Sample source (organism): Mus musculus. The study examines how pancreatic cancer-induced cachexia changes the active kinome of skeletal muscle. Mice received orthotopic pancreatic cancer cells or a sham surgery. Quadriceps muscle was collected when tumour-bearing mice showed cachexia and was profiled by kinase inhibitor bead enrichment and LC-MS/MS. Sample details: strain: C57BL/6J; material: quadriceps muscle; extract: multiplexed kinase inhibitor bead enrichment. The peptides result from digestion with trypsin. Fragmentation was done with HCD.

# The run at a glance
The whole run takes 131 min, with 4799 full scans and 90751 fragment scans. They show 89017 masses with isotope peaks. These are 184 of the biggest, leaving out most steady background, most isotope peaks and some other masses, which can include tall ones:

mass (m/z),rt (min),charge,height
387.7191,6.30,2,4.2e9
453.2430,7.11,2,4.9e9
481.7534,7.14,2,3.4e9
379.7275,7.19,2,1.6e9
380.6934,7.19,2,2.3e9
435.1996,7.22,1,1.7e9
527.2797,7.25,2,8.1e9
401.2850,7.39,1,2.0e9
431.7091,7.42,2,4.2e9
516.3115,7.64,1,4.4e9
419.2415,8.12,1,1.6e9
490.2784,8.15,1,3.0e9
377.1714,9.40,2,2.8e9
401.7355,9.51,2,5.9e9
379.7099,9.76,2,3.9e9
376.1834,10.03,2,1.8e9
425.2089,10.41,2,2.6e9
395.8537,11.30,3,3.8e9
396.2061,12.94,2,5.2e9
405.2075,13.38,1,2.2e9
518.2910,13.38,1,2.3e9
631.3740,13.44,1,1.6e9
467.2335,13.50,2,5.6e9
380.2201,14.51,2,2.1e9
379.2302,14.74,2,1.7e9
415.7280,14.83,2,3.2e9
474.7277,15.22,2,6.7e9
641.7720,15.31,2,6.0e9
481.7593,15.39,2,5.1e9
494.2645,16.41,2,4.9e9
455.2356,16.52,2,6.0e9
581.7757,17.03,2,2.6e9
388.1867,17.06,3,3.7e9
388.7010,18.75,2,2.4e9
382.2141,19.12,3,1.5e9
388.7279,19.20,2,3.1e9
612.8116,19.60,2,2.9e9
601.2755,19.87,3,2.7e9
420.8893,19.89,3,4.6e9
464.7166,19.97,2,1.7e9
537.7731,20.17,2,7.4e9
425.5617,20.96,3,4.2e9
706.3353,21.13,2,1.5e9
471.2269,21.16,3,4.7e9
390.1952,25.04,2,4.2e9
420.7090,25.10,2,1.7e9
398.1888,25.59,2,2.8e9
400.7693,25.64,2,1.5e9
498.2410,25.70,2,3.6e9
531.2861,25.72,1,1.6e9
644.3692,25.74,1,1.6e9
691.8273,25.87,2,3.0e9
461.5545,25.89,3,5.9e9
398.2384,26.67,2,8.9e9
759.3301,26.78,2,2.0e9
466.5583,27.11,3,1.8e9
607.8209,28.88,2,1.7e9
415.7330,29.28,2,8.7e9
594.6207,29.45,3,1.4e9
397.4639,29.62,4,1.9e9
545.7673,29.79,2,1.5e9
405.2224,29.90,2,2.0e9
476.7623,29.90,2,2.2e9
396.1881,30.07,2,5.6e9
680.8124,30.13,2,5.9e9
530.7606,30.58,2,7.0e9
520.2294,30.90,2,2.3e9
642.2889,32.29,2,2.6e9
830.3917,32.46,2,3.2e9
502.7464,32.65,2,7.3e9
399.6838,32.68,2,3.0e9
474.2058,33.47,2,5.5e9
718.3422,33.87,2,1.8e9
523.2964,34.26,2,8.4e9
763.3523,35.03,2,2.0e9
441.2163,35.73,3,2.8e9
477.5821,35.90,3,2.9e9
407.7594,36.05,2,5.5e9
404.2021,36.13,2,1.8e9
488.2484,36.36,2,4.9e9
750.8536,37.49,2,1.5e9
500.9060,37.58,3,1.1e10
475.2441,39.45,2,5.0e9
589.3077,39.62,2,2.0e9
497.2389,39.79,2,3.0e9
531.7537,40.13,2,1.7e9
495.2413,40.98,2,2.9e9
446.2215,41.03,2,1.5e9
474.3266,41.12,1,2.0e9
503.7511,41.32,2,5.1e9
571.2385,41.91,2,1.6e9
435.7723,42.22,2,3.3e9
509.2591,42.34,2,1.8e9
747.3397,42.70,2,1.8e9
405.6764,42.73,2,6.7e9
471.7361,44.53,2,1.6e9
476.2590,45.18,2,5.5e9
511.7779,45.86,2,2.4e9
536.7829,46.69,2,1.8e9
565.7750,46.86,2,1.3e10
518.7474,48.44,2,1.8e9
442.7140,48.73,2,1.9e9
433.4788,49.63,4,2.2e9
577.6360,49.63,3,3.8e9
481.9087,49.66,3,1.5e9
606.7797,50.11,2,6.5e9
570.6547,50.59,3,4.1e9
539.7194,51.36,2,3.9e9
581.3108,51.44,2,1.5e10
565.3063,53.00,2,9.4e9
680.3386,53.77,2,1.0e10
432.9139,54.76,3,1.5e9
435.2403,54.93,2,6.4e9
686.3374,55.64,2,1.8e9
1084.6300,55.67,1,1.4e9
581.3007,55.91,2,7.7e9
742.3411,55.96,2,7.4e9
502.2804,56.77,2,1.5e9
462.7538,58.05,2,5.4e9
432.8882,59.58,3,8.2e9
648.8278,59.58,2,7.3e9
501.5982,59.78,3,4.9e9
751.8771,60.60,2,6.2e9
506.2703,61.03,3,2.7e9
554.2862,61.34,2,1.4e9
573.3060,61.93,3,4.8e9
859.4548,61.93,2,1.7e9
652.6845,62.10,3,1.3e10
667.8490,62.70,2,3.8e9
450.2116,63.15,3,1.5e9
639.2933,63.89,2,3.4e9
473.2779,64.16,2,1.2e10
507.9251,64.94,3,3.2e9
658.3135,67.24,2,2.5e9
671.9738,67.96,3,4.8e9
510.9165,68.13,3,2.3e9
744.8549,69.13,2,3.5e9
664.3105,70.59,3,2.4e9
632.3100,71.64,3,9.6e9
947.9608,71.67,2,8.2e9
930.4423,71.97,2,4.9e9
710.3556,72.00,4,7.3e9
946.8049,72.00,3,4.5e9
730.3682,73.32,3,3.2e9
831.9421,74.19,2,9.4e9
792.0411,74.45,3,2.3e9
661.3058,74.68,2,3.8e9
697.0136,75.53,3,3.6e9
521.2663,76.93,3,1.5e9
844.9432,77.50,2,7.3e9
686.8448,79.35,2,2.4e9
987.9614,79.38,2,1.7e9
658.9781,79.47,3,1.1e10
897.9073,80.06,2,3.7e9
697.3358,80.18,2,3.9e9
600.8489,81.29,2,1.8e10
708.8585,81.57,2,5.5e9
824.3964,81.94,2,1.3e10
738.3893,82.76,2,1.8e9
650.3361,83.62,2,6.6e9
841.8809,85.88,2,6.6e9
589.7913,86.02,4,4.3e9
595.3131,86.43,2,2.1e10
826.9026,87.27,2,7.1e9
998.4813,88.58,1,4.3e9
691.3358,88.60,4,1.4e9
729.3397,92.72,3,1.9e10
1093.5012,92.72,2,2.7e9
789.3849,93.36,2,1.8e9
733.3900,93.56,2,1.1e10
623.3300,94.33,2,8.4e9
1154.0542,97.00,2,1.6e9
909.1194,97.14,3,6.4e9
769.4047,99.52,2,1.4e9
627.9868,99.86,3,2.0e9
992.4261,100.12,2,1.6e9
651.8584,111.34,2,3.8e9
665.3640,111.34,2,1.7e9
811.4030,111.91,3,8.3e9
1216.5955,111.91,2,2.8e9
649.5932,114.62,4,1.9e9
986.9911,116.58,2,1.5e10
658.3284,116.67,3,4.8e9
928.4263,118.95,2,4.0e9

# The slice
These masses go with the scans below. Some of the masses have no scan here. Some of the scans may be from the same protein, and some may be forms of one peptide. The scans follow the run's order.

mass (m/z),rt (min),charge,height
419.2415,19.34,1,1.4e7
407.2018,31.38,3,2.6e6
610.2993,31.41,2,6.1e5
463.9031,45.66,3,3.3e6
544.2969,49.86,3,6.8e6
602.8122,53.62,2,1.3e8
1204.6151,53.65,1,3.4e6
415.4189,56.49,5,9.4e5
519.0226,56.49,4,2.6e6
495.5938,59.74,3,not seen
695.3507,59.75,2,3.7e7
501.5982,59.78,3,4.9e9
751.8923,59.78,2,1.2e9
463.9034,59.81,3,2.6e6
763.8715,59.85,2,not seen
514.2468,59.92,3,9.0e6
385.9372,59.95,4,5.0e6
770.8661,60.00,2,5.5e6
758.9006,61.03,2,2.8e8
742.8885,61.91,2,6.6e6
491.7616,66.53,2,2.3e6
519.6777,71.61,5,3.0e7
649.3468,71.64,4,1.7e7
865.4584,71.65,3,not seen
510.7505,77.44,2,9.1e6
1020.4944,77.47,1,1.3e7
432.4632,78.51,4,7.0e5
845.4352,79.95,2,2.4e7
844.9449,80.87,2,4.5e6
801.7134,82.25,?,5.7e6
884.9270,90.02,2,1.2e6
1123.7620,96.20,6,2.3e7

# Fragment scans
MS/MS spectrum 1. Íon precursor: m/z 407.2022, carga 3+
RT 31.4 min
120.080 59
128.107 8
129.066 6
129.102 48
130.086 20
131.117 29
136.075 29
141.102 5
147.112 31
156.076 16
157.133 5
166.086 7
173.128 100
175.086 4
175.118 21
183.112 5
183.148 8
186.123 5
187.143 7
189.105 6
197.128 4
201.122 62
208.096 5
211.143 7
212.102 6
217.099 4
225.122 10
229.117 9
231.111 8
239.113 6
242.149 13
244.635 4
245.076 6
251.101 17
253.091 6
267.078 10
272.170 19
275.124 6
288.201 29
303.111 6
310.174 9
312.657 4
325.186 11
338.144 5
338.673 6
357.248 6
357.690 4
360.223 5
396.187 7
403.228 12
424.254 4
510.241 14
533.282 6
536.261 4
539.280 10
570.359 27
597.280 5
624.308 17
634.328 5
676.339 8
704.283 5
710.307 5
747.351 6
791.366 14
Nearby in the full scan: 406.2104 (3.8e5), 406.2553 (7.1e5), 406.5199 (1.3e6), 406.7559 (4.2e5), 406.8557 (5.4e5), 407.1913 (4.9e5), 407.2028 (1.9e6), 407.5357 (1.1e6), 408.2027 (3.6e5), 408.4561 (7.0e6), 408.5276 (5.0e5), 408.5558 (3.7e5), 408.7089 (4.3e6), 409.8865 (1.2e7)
Assignments: y1 +K 147.112; y2 +Y 310.174; y4 +TQ 539.280; y5 +H 676.339; y5(2+) 338.673; y6 +D 791.366; y6(2+) 396.187; y8(2+) +DI 510.241; b2 +SI 201.122; y1-H2O 129.102; y1-NH3 130.086; b2-H2O 183.112; a2 173.128; immonium Y 136.075
Sequence: SIDIDHTQYK
Confidence: very high

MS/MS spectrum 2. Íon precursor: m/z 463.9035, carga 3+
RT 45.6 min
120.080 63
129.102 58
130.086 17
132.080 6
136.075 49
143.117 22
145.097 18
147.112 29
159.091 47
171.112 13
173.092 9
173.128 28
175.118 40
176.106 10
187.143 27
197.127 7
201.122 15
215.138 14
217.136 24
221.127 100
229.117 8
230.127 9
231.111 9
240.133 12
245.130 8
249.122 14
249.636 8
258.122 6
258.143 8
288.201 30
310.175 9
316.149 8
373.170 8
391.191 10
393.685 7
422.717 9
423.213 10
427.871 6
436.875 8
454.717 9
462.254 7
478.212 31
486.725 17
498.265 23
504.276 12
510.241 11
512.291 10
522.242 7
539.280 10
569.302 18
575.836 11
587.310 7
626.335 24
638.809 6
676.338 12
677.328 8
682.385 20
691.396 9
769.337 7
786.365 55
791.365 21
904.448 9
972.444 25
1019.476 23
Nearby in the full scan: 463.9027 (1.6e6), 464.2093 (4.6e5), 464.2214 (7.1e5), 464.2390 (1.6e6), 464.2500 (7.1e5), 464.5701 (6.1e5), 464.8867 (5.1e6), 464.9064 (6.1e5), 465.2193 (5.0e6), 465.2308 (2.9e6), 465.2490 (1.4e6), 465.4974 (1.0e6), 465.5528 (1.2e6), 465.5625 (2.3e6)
Compared with scan 1, the neutral mass is about 170.10 Da heavier. Shared peaks include scan 1's y1, y2, y4, y5, y6 and y8(2+).
Assignments: y1 +K 147.112; y2 +Y 310.175; y4 +TQ 539.280; y5 +H 676.338; y6 +D 791.365; y7 +I 904.448; y8 +D 1019.476; y8(2+) 510.241; y11(2+) +GSI 638.809; b2 +LG 171.112; b3 +S 258.143; y1-H2O 129.102; y1-NH3 130.086; b3-H2O 240.133; a2 143.117; internal SID 316.149; internal GSID 373.170; immonium Y 136.075
Sequence: LGSIDIDHTQYK
Confidence: very high

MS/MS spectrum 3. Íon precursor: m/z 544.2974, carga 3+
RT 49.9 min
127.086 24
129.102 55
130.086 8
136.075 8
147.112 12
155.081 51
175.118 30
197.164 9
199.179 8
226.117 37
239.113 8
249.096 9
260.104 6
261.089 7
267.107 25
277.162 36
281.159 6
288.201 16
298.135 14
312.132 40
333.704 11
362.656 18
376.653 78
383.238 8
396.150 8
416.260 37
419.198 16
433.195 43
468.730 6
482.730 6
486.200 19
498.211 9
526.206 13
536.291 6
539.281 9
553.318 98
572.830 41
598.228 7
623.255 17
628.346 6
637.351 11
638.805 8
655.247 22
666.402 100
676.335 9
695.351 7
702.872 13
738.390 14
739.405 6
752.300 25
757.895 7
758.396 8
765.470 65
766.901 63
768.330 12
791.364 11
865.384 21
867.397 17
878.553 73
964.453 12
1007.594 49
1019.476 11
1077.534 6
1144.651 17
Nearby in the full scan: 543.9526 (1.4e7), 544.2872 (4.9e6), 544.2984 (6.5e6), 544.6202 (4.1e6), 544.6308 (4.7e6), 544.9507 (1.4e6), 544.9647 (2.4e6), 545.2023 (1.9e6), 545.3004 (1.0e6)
Compared with scan 2, the neutral mass is about 241.18 Da heavier. Recurring here: that scan's y1, y4, y5, y6, y8 and y11(2+).
Assignments: y1 +K 147.112; y4 +TQY 539.281; y5 +H 676.335; y6 +D 791.364; y8 +DI 1019.476; y11(2+) +GSI 638.805; y12(2+) +L 695.351; y1-H2O 129.102; y1-NH3 130.086; immonium Y 136.075
Sequence: KLLGSIDIDHTQYK
Confidence: moderate

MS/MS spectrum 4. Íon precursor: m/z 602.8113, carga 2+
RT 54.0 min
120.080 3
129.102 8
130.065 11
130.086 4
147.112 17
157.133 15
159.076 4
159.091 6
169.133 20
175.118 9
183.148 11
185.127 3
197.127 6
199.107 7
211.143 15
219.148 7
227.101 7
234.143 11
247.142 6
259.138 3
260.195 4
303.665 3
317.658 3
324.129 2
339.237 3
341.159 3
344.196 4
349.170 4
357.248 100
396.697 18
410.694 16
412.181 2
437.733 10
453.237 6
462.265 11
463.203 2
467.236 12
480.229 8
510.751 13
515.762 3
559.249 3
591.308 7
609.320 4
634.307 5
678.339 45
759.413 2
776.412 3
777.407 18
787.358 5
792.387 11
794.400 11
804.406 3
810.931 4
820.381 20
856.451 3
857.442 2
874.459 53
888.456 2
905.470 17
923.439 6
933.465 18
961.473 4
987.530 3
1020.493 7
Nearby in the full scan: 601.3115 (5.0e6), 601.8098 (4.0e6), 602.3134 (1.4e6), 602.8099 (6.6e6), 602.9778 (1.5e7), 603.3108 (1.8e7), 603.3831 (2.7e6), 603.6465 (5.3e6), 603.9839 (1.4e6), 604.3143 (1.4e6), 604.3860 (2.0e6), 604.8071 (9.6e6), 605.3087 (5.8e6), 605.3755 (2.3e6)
Assignments: y1 +K 147.112; y2 +S 234.143; y3 +D 349.170; y5 +FI 609.320; y7 +GQ 794.400; y8 +E 923.439; y9 +P 1020.493; y9(2+) 510.751; b2 +AI 185.127; b8 856.451; y1-H2O 129.102; y1-NH3 130.086; y5-H2O 591.308; a2 157.133; immonium F 120.080
Sequence: AIPEGQFIDSK
Confidence: very high

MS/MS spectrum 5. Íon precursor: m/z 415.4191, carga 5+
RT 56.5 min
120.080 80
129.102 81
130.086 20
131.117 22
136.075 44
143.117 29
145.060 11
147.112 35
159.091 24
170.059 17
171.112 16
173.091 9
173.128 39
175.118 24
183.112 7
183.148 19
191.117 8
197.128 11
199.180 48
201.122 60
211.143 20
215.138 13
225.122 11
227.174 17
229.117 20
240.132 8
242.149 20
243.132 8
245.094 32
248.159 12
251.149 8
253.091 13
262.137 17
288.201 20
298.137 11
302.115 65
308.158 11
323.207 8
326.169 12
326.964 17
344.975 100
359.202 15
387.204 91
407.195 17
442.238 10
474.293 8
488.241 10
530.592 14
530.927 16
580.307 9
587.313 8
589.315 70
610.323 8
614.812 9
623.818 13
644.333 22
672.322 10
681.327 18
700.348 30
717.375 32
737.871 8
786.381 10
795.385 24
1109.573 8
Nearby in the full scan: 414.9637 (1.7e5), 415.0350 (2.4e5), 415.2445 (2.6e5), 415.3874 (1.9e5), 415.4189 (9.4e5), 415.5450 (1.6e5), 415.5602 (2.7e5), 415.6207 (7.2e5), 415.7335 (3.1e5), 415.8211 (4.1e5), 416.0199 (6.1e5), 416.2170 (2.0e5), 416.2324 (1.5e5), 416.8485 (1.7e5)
Assignments: y1 +K 147.112; y2 +T 248.159; y4 +GH 442.238; y6(2+) +KF 359.202; y9 +TQY 1109.573; y10(2+) +H 623.818; y11(2+) +D 681.327; y12(2+) +I 737.871; y13(2+) +D 795.385; y13(3+) 530.592; b2 +LL 227.174; y1-H2O 129.102; y1-NH3 130.086; y10-H2O(2+) 614.812; y11-H2O(2+) 672.322; y13-H2O(2+) 786.381; a2 199.180; immonium F 120.080; immonium Y 136.075; y13(3+) 13C 530.927
Sequence: LLGSIDIDHTQYKFGHTK
Confidence: very high

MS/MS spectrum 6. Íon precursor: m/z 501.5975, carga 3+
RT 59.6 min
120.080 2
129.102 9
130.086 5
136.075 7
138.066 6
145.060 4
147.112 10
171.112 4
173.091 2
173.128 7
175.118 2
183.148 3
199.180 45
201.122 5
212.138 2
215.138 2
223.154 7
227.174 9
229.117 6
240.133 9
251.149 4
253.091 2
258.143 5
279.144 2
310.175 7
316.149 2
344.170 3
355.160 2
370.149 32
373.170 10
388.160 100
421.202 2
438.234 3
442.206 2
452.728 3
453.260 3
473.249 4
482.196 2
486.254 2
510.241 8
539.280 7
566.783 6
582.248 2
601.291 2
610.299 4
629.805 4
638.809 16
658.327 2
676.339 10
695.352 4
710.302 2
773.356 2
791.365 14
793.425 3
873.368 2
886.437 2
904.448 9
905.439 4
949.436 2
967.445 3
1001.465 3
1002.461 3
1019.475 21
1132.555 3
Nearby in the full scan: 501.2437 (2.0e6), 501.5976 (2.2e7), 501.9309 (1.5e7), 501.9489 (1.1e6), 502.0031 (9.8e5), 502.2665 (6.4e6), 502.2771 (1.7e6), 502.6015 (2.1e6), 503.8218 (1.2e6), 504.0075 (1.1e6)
Compared with scan 2, this peptide measures about 113.08 Da heavier. The peaks in common include that scan's y2, y4, y5, y6, y7, y8, y8(2+) and y11(2+).
Assignments: y1 +K 147.112; y2 +Y 310.175; y3 +Q 438.234; y4 +T 539.280; y5 +H 676.339; y6 +D 791.365; y7 +I 904.448; y7(2+) 452.728; y8 +D 1019.475; y8(2+) 510.241; y9 +I 1132.555; y9(2+) 566.783; y10(2+) +S 610.299; y11(2+) +G 638.809; y12(2+) +L 695.352; b2 +LL 227.174; y1-H2O 129.102; y1-NH3 130.086; y3-NH3 421.202; y5-H2O 658.327; y6-H2O 773.356; y7-H2O 886.437; y8-H2O 1001.465; y10-H2O(2+) 601.291; y11-H2O(2+) 629.805; a2 199.180; internal GS 145.060; internal LG 171.112; internal SI-CO 173.128; internal SI 201.122; internal ID 229.117; internal LGS-H2O 240.133; internal DH 253.091; internal LGS 258.143; internal SID 316.149; internal GSID 373.170; internal DHTQ 482.196; immonium Y 136.075; y8-H2O 13C 1002.461
Sequence: LLGSIDIDHTQYK
Confidence: very high

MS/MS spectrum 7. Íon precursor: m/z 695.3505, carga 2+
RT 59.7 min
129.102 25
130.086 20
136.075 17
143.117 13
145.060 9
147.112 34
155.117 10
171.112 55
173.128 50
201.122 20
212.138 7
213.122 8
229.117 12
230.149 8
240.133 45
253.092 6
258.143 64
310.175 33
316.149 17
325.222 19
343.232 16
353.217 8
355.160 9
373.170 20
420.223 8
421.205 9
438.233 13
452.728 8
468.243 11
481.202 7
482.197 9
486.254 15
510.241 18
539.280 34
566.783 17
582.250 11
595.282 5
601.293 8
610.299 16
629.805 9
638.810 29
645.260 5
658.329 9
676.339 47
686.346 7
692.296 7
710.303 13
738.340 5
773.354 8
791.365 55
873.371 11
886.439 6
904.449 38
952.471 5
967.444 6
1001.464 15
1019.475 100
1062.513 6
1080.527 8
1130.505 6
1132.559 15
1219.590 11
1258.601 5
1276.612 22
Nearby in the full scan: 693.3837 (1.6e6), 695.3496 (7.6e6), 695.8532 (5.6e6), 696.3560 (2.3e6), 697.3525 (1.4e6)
The same neutral mass as scan 2, at another charge, but 14 min later. The peaks in common include that scan's y2, y4, y5, y6, y7, y8, y8(2+) and y11(2+).
Assignments: y1 +K 147.112; y2 +Y 310.175; y3 +Q 438.233; y4 +T 539.280; y5 +H 676.339; y6 +D 791.365; y7 +I 904.449; y7(2+) 452.728; y8 +D 1019.475; y8(2+) 510.241; y9 +I 1132.559; y9(2+) 566.783; y10 +S 1219.590; y10(2+) 610.299; y11 +G 1276.612; y11(2+) 638.810; b2 +LG 171.112; b3 +S 258.143; b5 +ID 486.254; b9 952.471; b10 +Q 1080.527; y1-H2O 129.102; y1-NH3 130.086; y3-H2O 420.223; y3-NH3 421.205; y5-H2O 658.329; y6-H2O 773.354; y7-H2O 886.439; y8-H2O 1001.464; y10-H2O(2+) 601.293; y11-H2O 1258.601; y11-H2O(2+) 629.805; b3-H2O 240.133; b4-H2O 353.217; b5-H2O 468.243; b10-H2O 1062.513; a2 143.117; a3 230.149; precursor-H2O(2+) 686.346; internal GS 145.060; internal SI-CO 173.128; internal SI 201.122; internal ID 229.117; internal DH 253.092; internal SID 316.149; internal GSID 373.170; internal DIDH 481.202; internal DHTQ 482.197; immonium Y 136.075
Sequence: LGSIDIDHTQYK
Confidence: very high

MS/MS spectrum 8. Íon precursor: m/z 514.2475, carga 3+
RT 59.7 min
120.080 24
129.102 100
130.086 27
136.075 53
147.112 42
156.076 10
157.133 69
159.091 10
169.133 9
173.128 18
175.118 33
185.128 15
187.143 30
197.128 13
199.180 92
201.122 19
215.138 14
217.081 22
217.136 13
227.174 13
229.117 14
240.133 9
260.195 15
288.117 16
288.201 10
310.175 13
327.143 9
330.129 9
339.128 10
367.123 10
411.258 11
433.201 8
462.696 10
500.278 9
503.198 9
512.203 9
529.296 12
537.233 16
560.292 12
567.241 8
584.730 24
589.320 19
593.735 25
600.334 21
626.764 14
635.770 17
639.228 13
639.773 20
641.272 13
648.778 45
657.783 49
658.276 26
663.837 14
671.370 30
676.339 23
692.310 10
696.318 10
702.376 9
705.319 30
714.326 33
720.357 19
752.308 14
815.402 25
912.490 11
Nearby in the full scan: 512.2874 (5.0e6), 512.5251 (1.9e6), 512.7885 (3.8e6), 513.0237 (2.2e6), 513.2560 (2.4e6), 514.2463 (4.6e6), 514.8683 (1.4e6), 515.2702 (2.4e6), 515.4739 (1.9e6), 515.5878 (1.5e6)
Assignments: y1 +K 147.112; y2 +Y 310.175; y5 +HTQ 676.339; y11(2+) 657.783; y12(2+) +L 714.326; b2 +LL 227.174; y1-H2O 129.102; y1-NH3 130.086; y7-H2O(2+) 462.696; y11-H2O(2+) 648.778; y12-H2O(2+) 705.319; a2 199.180; immonium Y 136.075
Sequence: LLGSIDIDHTQYK + a calcium ion in place of two protons (+37.947 Da) (site open)
Confidence: low

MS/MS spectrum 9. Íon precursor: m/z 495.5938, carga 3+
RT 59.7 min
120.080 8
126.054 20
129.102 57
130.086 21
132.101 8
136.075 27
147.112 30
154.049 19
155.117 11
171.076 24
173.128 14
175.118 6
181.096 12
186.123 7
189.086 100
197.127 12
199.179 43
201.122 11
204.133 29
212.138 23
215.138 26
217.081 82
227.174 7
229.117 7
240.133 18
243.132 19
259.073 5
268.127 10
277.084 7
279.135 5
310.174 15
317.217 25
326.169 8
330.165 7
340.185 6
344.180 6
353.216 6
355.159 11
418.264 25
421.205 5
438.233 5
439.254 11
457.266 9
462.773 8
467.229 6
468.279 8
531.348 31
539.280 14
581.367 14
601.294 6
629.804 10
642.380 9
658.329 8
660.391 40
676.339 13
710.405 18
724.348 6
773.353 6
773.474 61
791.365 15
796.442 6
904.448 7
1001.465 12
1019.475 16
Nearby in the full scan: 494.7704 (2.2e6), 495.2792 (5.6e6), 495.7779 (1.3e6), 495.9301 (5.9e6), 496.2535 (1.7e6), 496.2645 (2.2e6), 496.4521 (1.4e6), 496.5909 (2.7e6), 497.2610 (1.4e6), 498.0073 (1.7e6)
Assignments: y1 +K 147.112; y2 +Y 310.174; y3 +Q 438.233; y4 +T 539.280; y5 +H 676.339; y6 +D 791.365; y7 +I 904.448; y8 +D[Dehydrated] 1001.465; y10(2+) +SI 601.294; y11(2+) +G 629.804; b2 +LL 227.174; y1-H2O 129.102; y1-NH3 130.086; y3-NH3 421.205; y5-H2O 658.329; y6-H2O 773.353; b4-H2O 353.216; a2 199.179; internal GSID[Dehydrated] 355.159; immonium Y 136.075
Sequence: LLGSID[Dehydrated]IDHTQYK
Confidence: low
Alternative assignments: LLGS[Dehydrated]IDIDHTQYK (low)

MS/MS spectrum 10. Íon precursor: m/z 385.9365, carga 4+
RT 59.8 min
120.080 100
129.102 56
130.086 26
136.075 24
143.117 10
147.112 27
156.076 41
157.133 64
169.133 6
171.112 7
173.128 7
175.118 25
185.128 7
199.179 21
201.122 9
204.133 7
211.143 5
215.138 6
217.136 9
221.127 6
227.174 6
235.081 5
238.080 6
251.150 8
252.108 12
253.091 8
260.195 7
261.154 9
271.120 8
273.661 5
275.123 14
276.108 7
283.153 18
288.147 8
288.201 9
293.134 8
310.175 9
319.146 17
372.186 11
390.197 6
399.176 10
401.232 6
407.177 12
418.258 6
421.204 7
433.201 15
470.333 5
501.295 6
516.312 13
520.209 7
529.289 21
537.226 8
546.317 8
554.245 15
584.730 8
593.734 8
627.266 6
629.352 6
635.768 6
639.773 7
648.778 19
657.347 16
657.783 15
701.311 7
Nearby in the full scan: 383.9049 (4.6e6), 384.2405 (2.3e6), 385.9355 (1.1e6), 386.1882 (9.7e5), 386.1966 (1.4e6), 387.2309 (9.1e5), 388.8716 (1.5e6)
Assignments: y1 +K 147.112; y2 +Y 310.175; y11(2+) 657.783; b2 +LL 227.174; y1-H2O 129.102; y1-NH3 130.086; y3-NH3 421.204; y8-H2O(2+) 520.209; y11-H2O(2+) 648.778; a2 199.179; immonium Y 136.075
Sequence: LLGSIDIDHTQYK + a calcium ion in place of two protons (+37.947 Da) (site open)
Confidence: very low

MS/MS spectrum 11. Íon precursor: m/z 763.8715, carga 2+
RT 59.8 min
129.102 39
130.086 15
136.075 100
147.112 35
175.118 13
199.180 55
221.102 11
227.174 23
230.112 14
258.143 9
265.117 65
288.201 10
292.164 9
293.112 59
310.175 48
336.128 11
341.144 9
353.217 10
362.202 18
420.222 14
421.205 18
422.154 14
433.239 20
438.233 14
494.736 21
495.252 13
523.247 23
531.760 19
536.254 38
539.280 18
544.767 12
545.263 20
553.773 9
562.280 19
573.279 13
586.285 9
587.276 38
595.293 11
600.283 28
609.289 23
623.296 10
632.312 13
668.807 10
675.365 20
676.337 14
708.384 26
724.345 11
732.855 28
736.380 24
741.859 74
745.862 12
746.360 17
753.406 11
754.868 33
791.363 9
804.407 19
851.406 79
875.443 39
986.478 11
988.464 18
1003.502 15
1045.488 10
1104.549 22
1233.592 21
Against scan 6, the neutral mass is about 23.96 Da heavier. The peaks in common include scan 6's b2, y1, y2, y3, y4, y5 and y6.
Assignments: y1 +K 147.112; y2 +Y 310.175; y3 +Q 438.233; y4 +T 539.280; y5 +H 676.337; y6 +D 791.363; b2 +LL 227.174; b6 623.296; b7 +I 736.380; b8 +D 851.406; b9 +H 988.464; b9(2+) 494.736; b10(2+) +T 545.263; b11(2+) +Q 609.289; y1-H2O 129.102; y1-NH3 130.086; y2-H2O 292.164; y3-H2O 420.222; y3-NH3 421.205; b4-H2O 353.217; b10-H2O(2+) 536.254; b11-H2O(2+) 600.283; a2 199.180; a7 708.384; precursor-H2O(2+) 754.868; internal TQ 230.112; internal LGS 258.143; immonium Y 136.075
Sequence: LLGSIDIDHTQYK plus an aluminium ion in place of three protons (+23.958 Da), site not determined
Confidence: high

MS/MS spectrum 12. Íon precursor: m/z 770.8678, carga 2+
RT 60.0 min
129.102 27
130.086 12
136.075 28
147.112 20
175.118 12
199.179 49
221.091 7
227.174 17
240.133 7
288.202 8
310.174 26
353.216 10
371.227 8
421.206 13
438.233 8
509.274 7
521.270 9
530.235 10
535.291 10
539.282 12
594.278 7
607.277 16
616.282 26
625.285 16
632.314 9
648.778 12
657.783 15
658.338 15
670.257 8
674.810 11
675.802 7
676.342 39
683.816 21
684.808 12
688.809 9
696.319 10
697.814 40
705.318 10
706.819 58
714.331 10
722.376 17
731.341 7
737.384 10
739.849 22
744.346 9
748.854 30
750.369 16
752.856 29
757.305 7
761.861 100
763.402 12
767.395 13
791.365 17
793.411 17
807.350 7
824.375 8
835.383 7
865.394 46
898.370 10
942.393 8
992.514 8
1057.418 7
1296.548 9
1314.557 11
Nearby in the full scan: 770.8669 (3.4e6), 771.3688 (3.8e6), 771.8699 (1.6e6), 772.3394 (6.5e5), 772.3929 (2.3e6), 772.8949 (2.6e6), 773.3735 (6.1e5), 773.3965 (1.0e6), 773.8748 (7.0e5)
Compared with scan 6, this peptide measures about 37.95 Da heavier. Recurring here: that scan's b2, y1, y2, y3, y4, y5 and y6. Shifted by that mass, divided by the ion's charge: that scan's y8 to 1057.418, y11(2+) to 657.783, y12(2+) to 714.331.
Assignments: y1 +K 147.112; y2 +Y 310.174; y3 +Q 438.233; y4 +T 539.282; y5 +H 676.342; y6 +D 791.365; y8 +D[Cation:Ca]I 1057.418; y11 +GSI 1314.557; y11(2+) 657.783; y12(2+) +L 714.331; b2 +LL 227.174; b4 +GS 371.227; b7 +ID[Cation:Ca]I 750.369; b8 +D 865.394; b11(2+) +HTQ 616.282; b12(2+) +Y 697.814; y1-H2O 129.102; y1-NH3 130.086; y3-NH3 421.206; y4-H2O 521.270; y11-H2O 1296.548; y11-H2O(2+) 648.778; y12-H2O(2+) 705.318; b4-H2O 353.216; b11-H2O(2+) 607.277; b12-H2O(2+) 688.809; a2 199.179; a7 722.376; precursor-H2O(2+) 761.861; internal HTQY 530.235; immonium Y 136.075
Sequence: LLGSIDIDHTQYK with a calcium ion in place of two protons (+37.947 Da); the site is not settled
Confidence: high

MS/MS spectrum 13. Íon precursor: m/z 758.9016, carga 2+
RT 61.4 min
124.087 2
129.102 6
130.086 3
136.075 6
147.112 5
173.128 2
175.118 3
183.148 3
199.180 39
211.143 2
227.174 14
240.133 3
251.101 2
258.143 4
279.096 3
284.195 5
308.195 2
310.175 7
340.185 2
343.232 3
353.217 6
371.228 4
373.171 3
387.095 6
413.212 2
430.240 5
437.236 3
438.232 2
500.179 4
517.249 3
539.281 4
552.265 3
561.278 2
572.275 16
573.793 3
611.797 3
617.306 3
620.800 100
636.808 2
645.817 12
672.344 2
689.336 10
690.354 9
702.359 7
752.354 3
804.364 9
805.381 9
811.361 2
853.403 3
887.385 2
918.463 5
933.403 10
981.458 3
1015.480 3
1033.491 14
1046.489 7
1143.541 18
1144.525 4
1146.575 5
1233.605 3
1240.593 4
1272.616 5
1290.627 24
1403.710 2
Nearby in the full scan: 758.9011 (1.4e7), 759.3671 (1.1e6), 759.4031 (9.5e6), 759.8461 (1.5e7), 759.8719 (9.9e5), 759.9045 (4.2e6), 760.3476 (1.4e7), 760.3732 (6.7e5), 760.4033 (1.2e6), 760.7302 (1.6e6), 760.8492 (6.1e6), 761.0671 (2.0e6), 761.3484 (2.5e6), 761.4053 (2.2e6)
Assignments: nothing assigned
Sequence: no reliable match

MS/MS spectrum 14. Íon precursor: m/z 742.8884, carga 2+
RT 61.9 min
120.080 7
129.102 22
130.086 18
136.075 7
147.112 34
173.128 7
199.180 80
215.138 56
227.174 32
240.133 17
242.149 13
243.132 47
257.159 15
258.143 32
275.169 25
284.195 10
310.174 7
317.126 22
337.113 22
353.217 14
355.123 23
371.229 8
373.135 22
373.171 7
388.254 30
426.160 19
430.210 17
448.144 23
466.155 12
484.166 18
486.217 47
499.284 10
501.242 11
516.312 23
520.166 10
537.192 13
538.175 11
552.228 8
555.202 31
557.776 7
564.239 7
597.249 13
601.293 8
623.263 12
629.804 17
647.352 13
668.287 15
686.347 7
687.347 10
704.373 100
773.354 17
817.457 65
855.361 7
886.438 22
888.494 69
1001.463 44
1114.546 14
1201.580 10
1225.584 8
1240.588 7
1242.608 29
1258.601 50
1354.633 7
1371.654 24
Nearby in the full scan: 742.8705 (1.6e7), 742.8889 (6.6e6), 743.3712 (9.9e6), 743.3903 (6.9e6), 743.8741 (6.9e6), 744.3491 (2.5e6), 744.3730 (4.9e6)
Against scan 6, the neutral mass is about 18.01 Da lighter. The peaks in common include that scan's b2, y1 and y2. Moved by the same mass, divided by the ion's charge: that scan's y6 to 773.354, y7 to 886.438, y8 to 1001.463, y9 to 1114.546, y9(2+) to 557.776.
Assignments: y1 +K 147.112; y2 +Y 310.174; y6 773.354; y7 +I 886.438; y8 +D 1001.463; y9 +I 1114.546; y9(2+) 557.776; y10 +S 1201.580; y10(2+) 601.293; y11 +G 1258.601; y11(2+) 629.804; y12(2+) +L 686.347; b2 +LL 227.174; b3 +G 284.195; b4 +S 371.229; y1-H2O 129.102; y1-NH3 130.086; y11-H2O 1240.588; b4-H2O 353.217; a2 199.180; internal LGS-H2O 240.133; internal LGS 258.143; internal GSID 373.171; immonium Y 136.075
Sequence: LLGSIDID[Dehydrated]HTQYK
Confidence: low
Alternative assignments: LLGSIDIDHT[Dehydrated]QYK (very low)

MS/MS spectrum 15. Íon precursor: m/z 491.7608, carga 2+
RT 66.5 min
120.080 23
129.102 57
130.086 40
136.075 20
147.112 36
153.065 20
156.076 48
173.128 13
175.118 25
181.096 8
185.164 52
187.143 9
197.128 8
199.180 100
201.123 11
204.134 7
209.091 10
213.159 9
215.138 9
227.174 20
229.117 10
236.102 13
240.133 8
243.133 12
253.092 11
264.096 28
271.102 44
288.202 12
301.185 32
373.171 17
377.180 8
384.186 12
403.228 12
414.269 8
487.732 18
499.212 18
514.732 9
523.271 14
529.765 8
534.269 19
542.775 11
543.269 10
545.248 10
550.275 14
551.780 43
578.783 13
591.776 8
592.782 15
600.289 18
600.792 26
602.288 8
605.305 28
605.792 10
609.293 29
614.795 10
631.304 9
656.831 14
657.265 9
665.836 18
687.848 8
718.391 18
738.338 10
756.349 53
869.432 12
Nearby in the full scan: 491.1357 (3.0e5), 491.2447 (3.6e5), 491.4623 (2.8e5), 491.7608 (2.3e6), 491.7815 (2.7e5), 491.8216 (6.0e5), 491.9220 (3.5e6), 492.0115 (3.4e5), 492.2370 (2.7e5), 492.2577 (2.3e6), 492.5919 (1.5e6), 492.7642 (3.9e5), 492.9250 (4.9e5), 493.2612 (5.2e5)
Assignments: y1 +H 156.076; y2 +D 271.102; y3 +I 384.186; y4 +D 499.212; y7 +GSI 756.349; y8 +L 869.432; b2 +LL 227.174; y2-H2O 253.092; y7-H2O 738.338; a2 199.180; internal GSID 373.171
Sequence: LLGSIDIDH
Confidence: low
Alternative assignments: LLGSLDIDH (low)

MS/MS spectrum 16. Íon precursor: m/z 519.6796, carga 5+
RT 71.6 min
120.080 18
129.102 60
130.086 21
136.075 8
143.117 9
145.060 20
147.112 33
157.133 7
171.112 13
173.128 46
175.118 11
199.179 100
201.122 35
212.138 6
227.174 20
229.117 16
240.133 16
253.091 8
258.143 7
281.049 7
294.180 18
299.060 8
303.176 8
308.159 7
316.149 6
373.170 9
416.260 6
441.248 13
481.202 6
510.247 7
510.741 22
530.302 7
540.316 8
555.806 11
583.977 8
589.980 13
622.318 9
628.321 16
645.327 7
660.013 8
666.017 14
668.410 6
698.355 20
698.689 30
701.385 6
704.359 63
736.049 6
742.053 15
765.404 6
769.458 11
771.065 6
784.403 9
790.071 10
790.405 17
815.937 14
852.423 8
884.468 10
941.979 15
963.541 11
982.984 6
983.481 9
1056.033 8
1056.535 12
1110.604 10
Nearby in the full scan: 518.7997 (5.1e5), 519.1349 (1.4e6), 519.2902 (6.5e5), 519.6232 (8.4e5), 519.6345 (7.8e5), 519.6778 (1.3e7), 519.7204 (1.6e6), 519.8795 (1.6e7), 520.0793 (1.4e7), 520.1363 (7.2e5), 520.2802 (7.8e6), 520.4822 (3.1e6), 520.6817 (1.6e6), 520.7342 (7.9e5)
Against scan 5, this peptide measures about 521.30 Da heavier. Shared peaks include scan 5's b2 and y1. Moved by the same mass, divided by the ion's charge: that scan's y2 to 769.458 (y6 here), y4 to 963.541 (y8 here), y10(2+) to 884.468 (y14(2+) here), y11(2+) to 941.979 (y15(2+) here), y13(2+) to 1056.033 (y17(2+) here).
Assignments: y1 +K 147.112; y2 +F 294.180; y3 +F 441.248; y4 +V 540.316; y5 +K 668.410; y6 +T 769.458; y8 +GH 963.541; y9 +F 1110.604; y9(2+) 555.806; y11(2+) +YK 701.385; y13(2+) +TQ 815.937; y14(2+) +H 884.468; y14(3+) 589.980; y15(2+) +D 941.979; y15(3+) 628.321; y16(3+) +I 666.017; y17(2+) +D 1056.033; y17(3+) 704.359; y18(3+) +I 742.053; y19(3+) +S 771.065; y20(3+) +G 790.071; b2 +LL 227.174; y1-H2O 129.102; y1-NH3 130.086; a2 199.179; internal LG-CO 143.117; internal GS 145.060; internal LG 171.112; internal SI-CO 173.128; internal SI 201.122; internal ID 229.117; internal LGS-H2O 240.133; internal DH 253.091; internal LGS 258.143; internal SID 316.149; internal GSID 373.170; internal DIDH 481.202; immonium F 120.080; immonium Y 136.075; y20(3+) 13C 790.405; y17(2+) 13C 1056.535
Sequence: LLGSIDIDHTQYKFGHTKVFFK
Confidence: very high

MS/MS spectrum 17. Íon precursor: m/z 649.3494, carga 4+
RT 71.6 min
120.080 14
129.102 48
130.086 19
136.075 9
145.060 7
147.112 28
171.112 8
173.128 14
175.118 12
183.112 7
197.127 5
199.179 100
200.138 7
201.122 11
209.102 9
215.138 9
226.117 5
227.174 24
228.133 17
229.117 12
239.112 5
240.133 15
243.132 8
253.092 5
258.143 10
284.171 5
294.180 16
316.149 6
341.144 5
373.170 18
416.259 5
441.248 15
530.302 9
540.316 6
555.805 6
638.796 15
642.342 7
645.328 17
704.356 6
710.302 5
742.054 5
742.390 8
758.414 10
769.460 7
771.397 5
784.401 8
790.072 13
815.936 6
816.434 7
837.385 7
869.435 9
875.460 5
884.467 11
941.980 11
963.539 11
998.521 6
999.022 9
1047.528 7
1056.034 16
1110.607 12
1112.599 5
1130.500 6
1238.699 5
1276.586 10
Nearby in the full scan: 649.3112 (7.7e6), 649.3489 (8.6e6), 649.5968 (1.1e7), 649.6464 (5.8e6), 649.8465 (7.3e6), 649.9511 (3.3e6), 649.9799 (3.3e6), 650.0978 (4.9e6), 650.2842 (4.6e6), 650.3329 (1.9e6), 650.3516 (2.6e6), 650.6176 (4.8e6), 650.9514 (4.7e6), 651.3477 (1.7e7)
Same neutral mass as scan 16, in a different charge state and at about the same time. Shared peaks include that scan's y9(2+), y13(2+), y14(2+), y15(2+), y17(2+), y17(3+), y18(3+) and y20(3+).
Assignments: y1 +K 147.112; y2 +F 294.180; y3 +F 441.248; y4 +V 540.316; y6 +TK 769.460; y8 +GH 963.539; y9 +F 1110.607; y9(2+) 555.805; y10 +K 1238.699; y13(2+) +TQY 815.936; y14(2+) +H 884.467; y15(2+) +D 941.980; y16(2+) +I 998.521; y17(2+) +D 1056.034; y17(3+) 704.356; y18(3+) +I 742.054; y20(3+) +GS 790.072; b2 +LL 227.174; y1-H2O 129.102; y1-NH3 130.086; y14-H2O(2+) 875.460; a2 199.179; internal GS 145.060; internal LG 171.112; internal SI-CO 173.128; internal SI-H2O 183.112; internal SI 201.122; internal ID 229.117; internal HT 239.112; internal LGS-H2O 240.133; internal DH 253.092; internal LGS 258.143; internal SID 316.149; internal GSID 373.170; immonium F 120.080; immonium Y 136.075; y18(3+) 13C 742.390; y13(2+) 13C 816.434; y16(2+) 13C 999.022
Sequence: LLGSIDIDHTQYKFGHTKVFFK
Confidence: very high

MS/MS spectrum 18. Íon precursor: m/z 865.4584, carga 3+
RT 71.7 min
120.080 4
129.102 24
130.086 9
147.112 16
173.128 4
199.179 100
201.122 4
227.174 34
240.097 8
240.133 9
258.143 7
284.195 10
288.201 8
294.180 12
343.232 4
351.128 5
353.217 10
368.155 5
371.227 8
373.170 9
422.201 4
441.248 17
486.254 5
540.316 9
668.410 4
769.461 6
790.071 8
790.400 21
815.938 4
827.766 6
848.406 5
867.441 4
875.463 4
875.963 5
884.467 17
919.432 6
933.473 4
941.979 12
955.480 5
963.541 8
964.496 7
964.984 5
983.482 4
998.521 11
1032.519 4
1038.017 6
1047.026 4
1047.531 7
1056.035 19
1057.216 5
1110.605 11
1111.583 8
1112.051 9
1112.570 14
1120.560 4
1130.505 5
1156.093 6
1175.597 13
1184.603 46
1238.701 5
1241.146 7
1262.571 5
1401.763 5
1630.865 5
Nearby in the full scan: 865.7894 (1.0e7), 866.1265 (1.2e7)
The same neutral mass as scan 16, at another charge and at about the same time. The peaks in common include that scan's y6, y8, y9, y13(2+), y14(2+), y15(2+), y17(2+) and y20(3+).
Assignments: y1 +K 147.112; y2 +F 294.180; y3 +F 441.248; y4 +V 540.316; y5 +K 668.410; y6 +T 769.461; y8 +GH 963.541; y9 +F 1110.605; y10 +K 1238.701; y11 +Y 1401.763; y13 +TQ 1630.865; y13(2+) 815.938; y14(2+) +H 884.467; y15(2+) +D 941.979; y16(2+) +I 998.521; y17(2+) +D 1056.035; y18(2+) +I 1112.570; y19(2+) +S 1156.093; y20(2+) +G 1184.603; y20(3+) 790.071; y21(2+) +L 1241.146; y21(3+) 827.766; b2 +LL 227.174; b3 +G 284.195; b4 +S 371.227; y1-H2O 129.102; y1-NH3 130.086; y14-H2O(2+) 875.463; y15-NH3(2+) 933.473; y17-H2O(2+) 1047.026; b4-H2O 353.217; b11-H2O 1175.597; b17-NH3(2+) 955.480; a2 199.179; a4 343.232; internal SI-CO 173.128; internal SI 201.122; internal LGS-H2O 240.133; internal LGS 258.143; internal GSID 373.170; immonium F 120.080; y20(3+) 13C 790.400; y14-H2O(2+) 13C 875.963; y17-H2O(2+) 13C 1047.531
Sequence: LLGSIDIDHTQYKFGHTKVFFK
Confidence: very high

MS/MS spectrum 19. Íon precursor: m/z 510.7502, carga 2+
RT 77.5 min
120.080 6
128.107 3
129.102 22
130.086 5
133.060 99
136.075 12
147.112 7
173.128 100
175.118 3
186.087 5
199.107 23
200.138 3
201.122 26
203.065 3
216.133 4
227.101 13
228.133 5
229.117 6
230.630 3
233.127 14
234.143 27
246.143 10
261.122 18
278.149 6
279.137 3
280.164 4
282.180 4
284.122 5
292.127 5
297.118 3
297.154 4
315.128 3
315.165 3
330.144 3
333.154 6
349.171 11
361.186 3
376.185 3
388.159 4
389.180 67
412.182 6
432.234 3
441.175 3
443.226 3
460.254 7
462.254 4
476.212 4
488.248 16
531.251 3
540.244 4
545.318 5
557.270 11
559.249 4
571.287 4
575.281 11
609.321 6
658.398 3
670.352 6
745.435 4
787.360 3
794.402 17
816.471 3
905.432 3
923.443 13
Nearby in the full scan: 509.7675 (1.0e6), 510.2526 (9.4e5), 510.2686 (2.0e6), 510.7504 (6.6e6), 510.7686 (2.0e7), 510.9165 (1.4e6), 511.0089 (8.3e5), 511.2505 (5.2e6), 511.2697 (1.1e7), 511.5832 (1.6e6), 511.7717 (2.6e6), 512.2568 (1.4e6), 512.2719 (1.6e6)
Compared with scan 4, this peptide measures about 184.12 Da lighter. Shared peaks include that scan's y1, y2, y3, y5, y7 and y8.
Assignments: y1 +K 147.112; y2 +S 234.143; y3 +D 349.171; y4 +I 462.254; y5 +F 609.321; y7 +GQ 794.402; y8 +E 923.443; b2 +PE 227.101; b3 +G 284.122; b4 +Q 412.182; b5 +F 559.249; b7 +ID 787.360; y1-H2O 129.102; y1-NH3 130.086; y2-H2O 216.133; y8-H2O 905.432; a2 199.107; a5 531.251; internal EGQ-H2O 297.118; internal EGQ 315.128; internal GQF 333.154; internal FID 376.185; immonium F 120.080
Sequence: PEGQFIDSK
Confidence: very high

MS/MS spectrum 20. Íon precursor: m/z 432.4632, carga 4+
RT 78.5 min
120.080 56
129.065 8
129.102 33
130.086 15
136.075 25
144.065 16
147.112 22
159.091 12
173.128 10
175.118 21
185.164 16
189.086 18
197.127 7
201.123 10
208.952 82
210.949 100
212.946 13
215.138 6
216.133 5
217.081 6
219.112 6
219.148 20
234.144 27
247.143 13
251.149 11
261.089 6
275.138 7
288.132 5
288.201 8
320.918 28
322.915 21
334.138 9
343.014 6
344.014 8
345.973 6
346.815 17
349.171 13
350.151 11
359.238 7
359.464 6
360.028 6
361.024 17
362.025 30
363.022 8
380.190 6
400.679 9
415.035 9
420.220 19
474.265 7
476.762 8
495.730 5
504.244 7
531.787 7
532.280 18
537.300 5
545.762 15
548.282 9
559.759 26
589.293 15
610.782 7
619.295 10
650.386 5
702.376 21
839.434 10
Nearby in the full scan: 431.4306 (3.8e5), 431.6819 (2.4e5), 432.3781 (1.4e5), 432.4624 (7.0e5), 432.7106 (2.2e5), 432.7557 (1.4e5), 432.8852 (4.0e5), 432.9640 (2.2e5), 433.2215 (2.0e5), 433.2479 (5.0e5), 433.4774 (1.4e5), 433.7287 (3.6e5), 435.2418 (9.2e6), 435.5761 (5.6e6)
Assignments: y1 +K 147.112; y2 +S 234.144; y3 +D 349.171; y1-H2O 129.102; y1-NH3 130.086; y2-H2O 216.133; a2 185.164; immonium F 120.080
Sequence: VLNASAIPEGQFIDSK + a potassium ion in place of a proton (+37.956 Da) (site open)
Confidence: very low

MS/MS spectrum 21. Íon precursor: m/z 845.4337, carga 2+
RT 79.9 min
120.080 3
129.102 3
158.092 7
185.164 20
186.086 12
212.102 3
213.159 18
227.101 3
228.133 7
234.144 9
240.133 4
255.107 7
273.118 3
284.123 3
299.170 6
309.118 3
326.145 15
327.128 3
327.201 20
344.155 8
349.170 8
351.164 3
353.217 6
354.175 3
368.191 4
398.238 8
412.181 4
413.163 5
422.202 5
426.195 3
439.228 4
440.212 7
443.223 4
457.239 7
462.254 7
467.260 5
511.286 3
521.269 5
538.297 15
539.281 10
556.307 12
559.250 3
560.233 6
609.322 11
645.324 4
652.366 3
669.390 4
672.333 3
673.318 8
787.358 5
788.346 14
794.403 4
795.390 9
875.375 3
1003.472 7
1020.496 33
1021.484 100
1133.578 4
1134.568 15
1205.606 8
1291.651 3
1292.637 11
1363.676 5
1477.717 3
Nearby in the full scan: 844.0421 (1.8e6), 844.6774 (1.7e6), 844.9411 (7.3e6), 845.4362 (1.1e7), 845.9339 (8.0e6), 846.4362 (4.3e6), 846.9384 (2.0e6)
Compared with scan 4, this peptide measures about 485.24 Da heavier. Recurring here: scan 4's y2, y3 and y5.
Assignments: y2 +SK 234.144; y3 +D 349.170; y4 +I 462.254; y5 +F 609.322; y7 +GQ[Deamidated] 795.390; y9 +PE 1021.484; y10 +I 1134.568; y11 +A 1205.606; y12 +S 1292.637; y13 +A 1363.676; y14 +N 1477.717; b2 +VL 213.159; b3 +N 327.201; b4 +A 398.238; b6 +SA 556.307; b7 +I 669.390; y1-H2O 129.102; y9-H2O 1003.472; b5-H2O 467.260; b6-H2O 538.297; b6-NH3 539.281; b7-NH3 652.366; a2 185.164; internal NA-CO 158.092; internal NA 186.086; internal PE 227.101; internal LN 228.133; internal NAS-H2O 255.107; internal NAS 273.118; internal PEG 284.123; internal LNA 299.170; internal NASA 344.155; internal PEGQ[Deamidated] 413.163; internal PEGQ[Deamidated]F 560.233; internal PEGQ[Deamidated]FI 673.318; immonium F 120.080
Sequence: VLNASAIPEGQ[Deamidated]FIDSK
Confidence: high

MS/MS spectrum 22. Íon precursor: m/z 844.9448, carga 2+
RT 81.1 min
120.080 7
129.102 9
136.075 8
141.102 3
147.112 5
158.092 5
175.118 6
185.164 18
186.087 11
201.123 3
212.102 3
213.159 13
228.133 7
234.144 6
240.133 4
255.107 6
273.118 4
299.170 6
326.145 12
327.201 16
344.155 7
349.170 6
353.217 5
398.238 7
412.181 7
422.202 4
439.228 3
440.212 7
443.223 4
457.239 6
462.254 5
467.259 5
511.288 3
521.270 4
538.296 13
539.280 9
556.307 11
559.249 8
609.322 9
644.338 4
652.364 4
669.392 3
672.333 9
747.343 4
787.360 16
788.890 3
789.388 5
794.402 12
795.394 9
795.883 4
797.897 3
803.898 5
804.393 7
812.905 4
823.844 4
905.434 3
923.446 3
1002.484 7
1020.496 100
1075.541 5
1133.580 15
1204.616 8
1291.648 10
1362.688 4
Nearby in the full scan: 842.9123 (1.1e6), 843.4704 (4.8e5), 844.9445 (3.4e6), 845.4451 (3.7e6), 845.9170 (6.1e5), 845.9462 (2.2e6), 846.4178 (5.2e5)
Compared with scan 21, this peptide measures about 0.98 Da lighter. Recurring here: that scan's b3, b4, b6, b7, y2, y3, y4 and y5. Shifted by that mass: that scan's y7 to 794.402, y9 to 1020.496, y10 to 1133.580, y11 to 1204.616, y12 to 1291.648.
Assignments: y1 +K 147.112; y2 +S 234.144; y3 +D 349.170; y4 +I 462.254; y5 +F 609.322; y7 +GQ 794.402; y8 +E 923.446; y9 +P 1020.496; y10 +I 1133.580; y11 +A 1204.616; y12 +S 1291.648; y13 +A 1362.688; b2 +VL 213.159; b3 +N 327.201; b4 +A 398.238; b6 +SA 556.307; b7 +I 669.392; y1-H2O 129.102; y8-H2O 905.434; y9-H2O 1002.484; b5-H2O 467.259; b6-H2O 538.296; b6-NH3 539.280; b7-NH3 652.364; a2 185.164; internal NA-CO 158.092; internal NA 186.087; internal LN 228.133; internal NAS-H2O 255.107; internal NAS 273.118; internal LNA 299.170; internal NASA 344.155; internal PEGQ 412.181; internal PEGQF 559.249; internal PEGQFI 672.333; immonium F 120.080
Sequence: VLNASAIPEGQFIDSK
Confidence: very high

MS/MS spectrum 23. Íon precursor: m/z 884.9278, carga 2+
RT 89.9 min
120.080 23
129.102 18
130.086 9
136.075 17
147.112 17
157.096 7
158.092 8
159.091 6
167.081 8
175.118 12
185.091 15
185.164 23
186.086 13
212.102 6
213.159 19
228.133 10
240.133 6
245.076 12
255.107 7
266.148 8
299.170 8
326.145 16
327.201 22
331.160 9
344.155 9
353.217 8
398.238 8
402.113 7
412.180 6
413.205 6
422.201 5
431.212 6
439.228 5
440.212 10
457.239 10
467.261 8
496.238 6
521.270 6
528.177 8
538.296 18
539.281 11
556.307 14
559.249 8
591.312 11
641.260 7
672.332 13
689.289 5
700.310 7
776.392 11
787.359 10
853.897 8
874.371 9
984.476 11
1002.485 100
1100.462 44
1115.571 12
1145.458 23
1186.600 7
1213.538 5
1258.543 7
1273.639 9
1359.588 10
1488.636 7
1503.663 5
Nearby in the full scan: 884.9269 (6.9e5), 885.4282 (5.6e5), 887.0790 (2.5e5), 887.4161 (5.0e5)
Against scan 22, this peptide measures about 79.97 Da heavier. Recurring here: scan 22's b2, b3, b4, b6 and y1. Moved by the same mass: that scan's y5 to 689.289, y7 to 874.371, y9 to 1100.462, y10 to 1213.538.
Assignments: y1 +K 147.112; y5 689.289; y7 +GQ 874.371; y9 +PE 1100.462; y10 +I 1213.538; b2 +VL 213.159; b3 +N 327.201; b4 +A 398.238; b6 +SA 556.307; y1-H2O 129.102; y1-NH3 130.086; y3-H3PO4 331.160; y5-H3PO4 591.312; y7-H3PO4 776.392; y9-H3PO4 1002.485; y10-H3PO4 1115.571; y11-H3PO4 1186.600; y12-H3PO4 1273.639; b5-H2O 467.261; b6-H2O 538.296; b6-NH3 539.281; a2 185.164; internal NA-CO 158.092; internal NA 186.086; internal LN 228.133; internal LNA 299.170; internal NASA 344.155; internal PEGQ 412.180; internal PEGQF 559.249; internal PEGQFI 672.332; immonium F 120.080
Sequence: VLNASAIPEGQFIDS[Phospho]K
Confidence: high

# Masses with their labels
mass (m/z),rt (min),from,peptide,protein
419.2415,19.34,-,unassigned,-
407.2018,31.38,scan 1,SIDIDHTQYK,Myh4 (or a close relative)
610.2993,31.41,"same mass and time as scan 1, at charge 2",SIDIDHTQYK,Myh4 (or a close relative)
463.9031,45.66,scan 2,LGSIDIDHTQYK,Myh4 (or a close relative)
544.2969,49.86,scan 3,KLLGSIDIDHTQYK (uncertain),"Myh4 (or a close relative), if the peptide is right"
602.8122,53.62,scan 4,AIPEGQFIDSK,Myh4 (or a close relative)
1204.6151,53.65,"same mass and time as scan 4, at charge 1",AIPEGQFIDSK,Myh4 (or a close relative)
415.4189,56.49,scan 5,LLGSIDIDHTQYKFGHTK,Myh4 (or a close relative)
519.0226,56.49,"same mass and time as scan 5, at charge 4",LLGSIDIDHTQYKFGHTK,Myh4 (or a close relative)
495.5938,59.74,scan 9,LLGSID[Dehydrated]IDHTQYK (site uncertain),Myh4 (or a close relative)
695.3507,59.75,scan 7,LGSIDIDHTQYK,Myh4 (or a close relative)
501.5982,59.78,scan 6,LLGSIDIDHTQYK,Myh4 (or a close relative)
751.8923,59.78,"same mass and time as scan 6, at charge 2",LLGSIDIDHTQYK,Myh4 (or a close relative)
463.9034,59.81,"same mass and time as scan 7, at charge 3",LGSIDIDHTQYK,Myh4 (or a close relative)
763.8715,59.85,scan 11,"LLGSIDIDHTQYK plus an aluminium ion in place of three protons (+23.958 Da), site not determined",Myh4 (or a close relative)
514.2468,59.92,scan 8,LLGSIDIDHTQYK + a calcium ion in place of two protons (+37.947 Da) (site open) (only a guess),"Myh4 (or a close relative), if the peptide is right"
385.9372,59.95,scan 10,"LLGSIDIDHTQYK plus a calcium ion in place of two protons (+37.947 Da), site not determined (only a guess)","Myh4 (or a close relative), if the peptide is right"
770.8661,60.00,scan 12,"LLGSIDIDHTQYK, carrying a calcium ion in place of two protons (+37.947 Da) at an undetermined site",Myh4 (or a close relative)
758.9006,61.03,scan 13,unassigned,-
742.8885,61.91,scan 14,LLGSIDID[Dehydrated]HTQYK (site uncertain),Myh4 (or a close relative)
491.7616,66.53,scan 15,LLGSIDIDH (I or L uncertain),Myh4 (or a close relative)
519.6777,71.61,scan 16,LLGSIDIDHTQYKFGHTKVFFK,Myh4 (or a close relative)
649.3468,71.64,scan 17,LLGSIDIDHTQYKFGHTKVFFK,Myh4 (or a close relative)
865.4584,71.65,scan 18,LLGSIDIDHTQYKFGHTKVFFK,Myh4 (or a close relative)
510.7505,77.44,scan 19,PEGQFIDSK,Myh4 (or a close relative)
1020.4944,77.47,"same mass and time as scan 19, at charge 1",PEGQFIDSK,Myh4 (or a close relative)
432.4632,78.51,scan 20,"VLNASAIPEGQFIDSK, carrying a potassium ion in place of a proton (+37.956 Da) at an undetermined site (only a guess)","Myh4 (or a close relative), if the peptide is right"
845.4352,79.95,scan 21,VLNASAIPEGQ[Deamidated]FIDSK,Myh4 (or a close relative)
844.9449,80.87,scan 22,VLNASAIPEGQFIDSK,Myh4 (or a close relative)
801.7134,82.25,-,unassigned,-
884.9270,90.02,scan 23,VLNASAIPEGQFIDS[Phospho]K,Myh4 (or a close relative)
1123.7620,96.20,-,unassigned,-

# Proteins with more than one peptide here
- Scans 1, 2, 4, 5, 6, 7, 9, 11, 12, 14, 15, 16, 17, 18, 19, 21, 22 and 23: 9 peptides of Myosin-4 (Myh4, Q5SX39). These scans cover residues 728-743 and 749-770 of its 1939 residues. Each could also come from a close relative. Scans 3, 8, 10 and 20 may belong here too.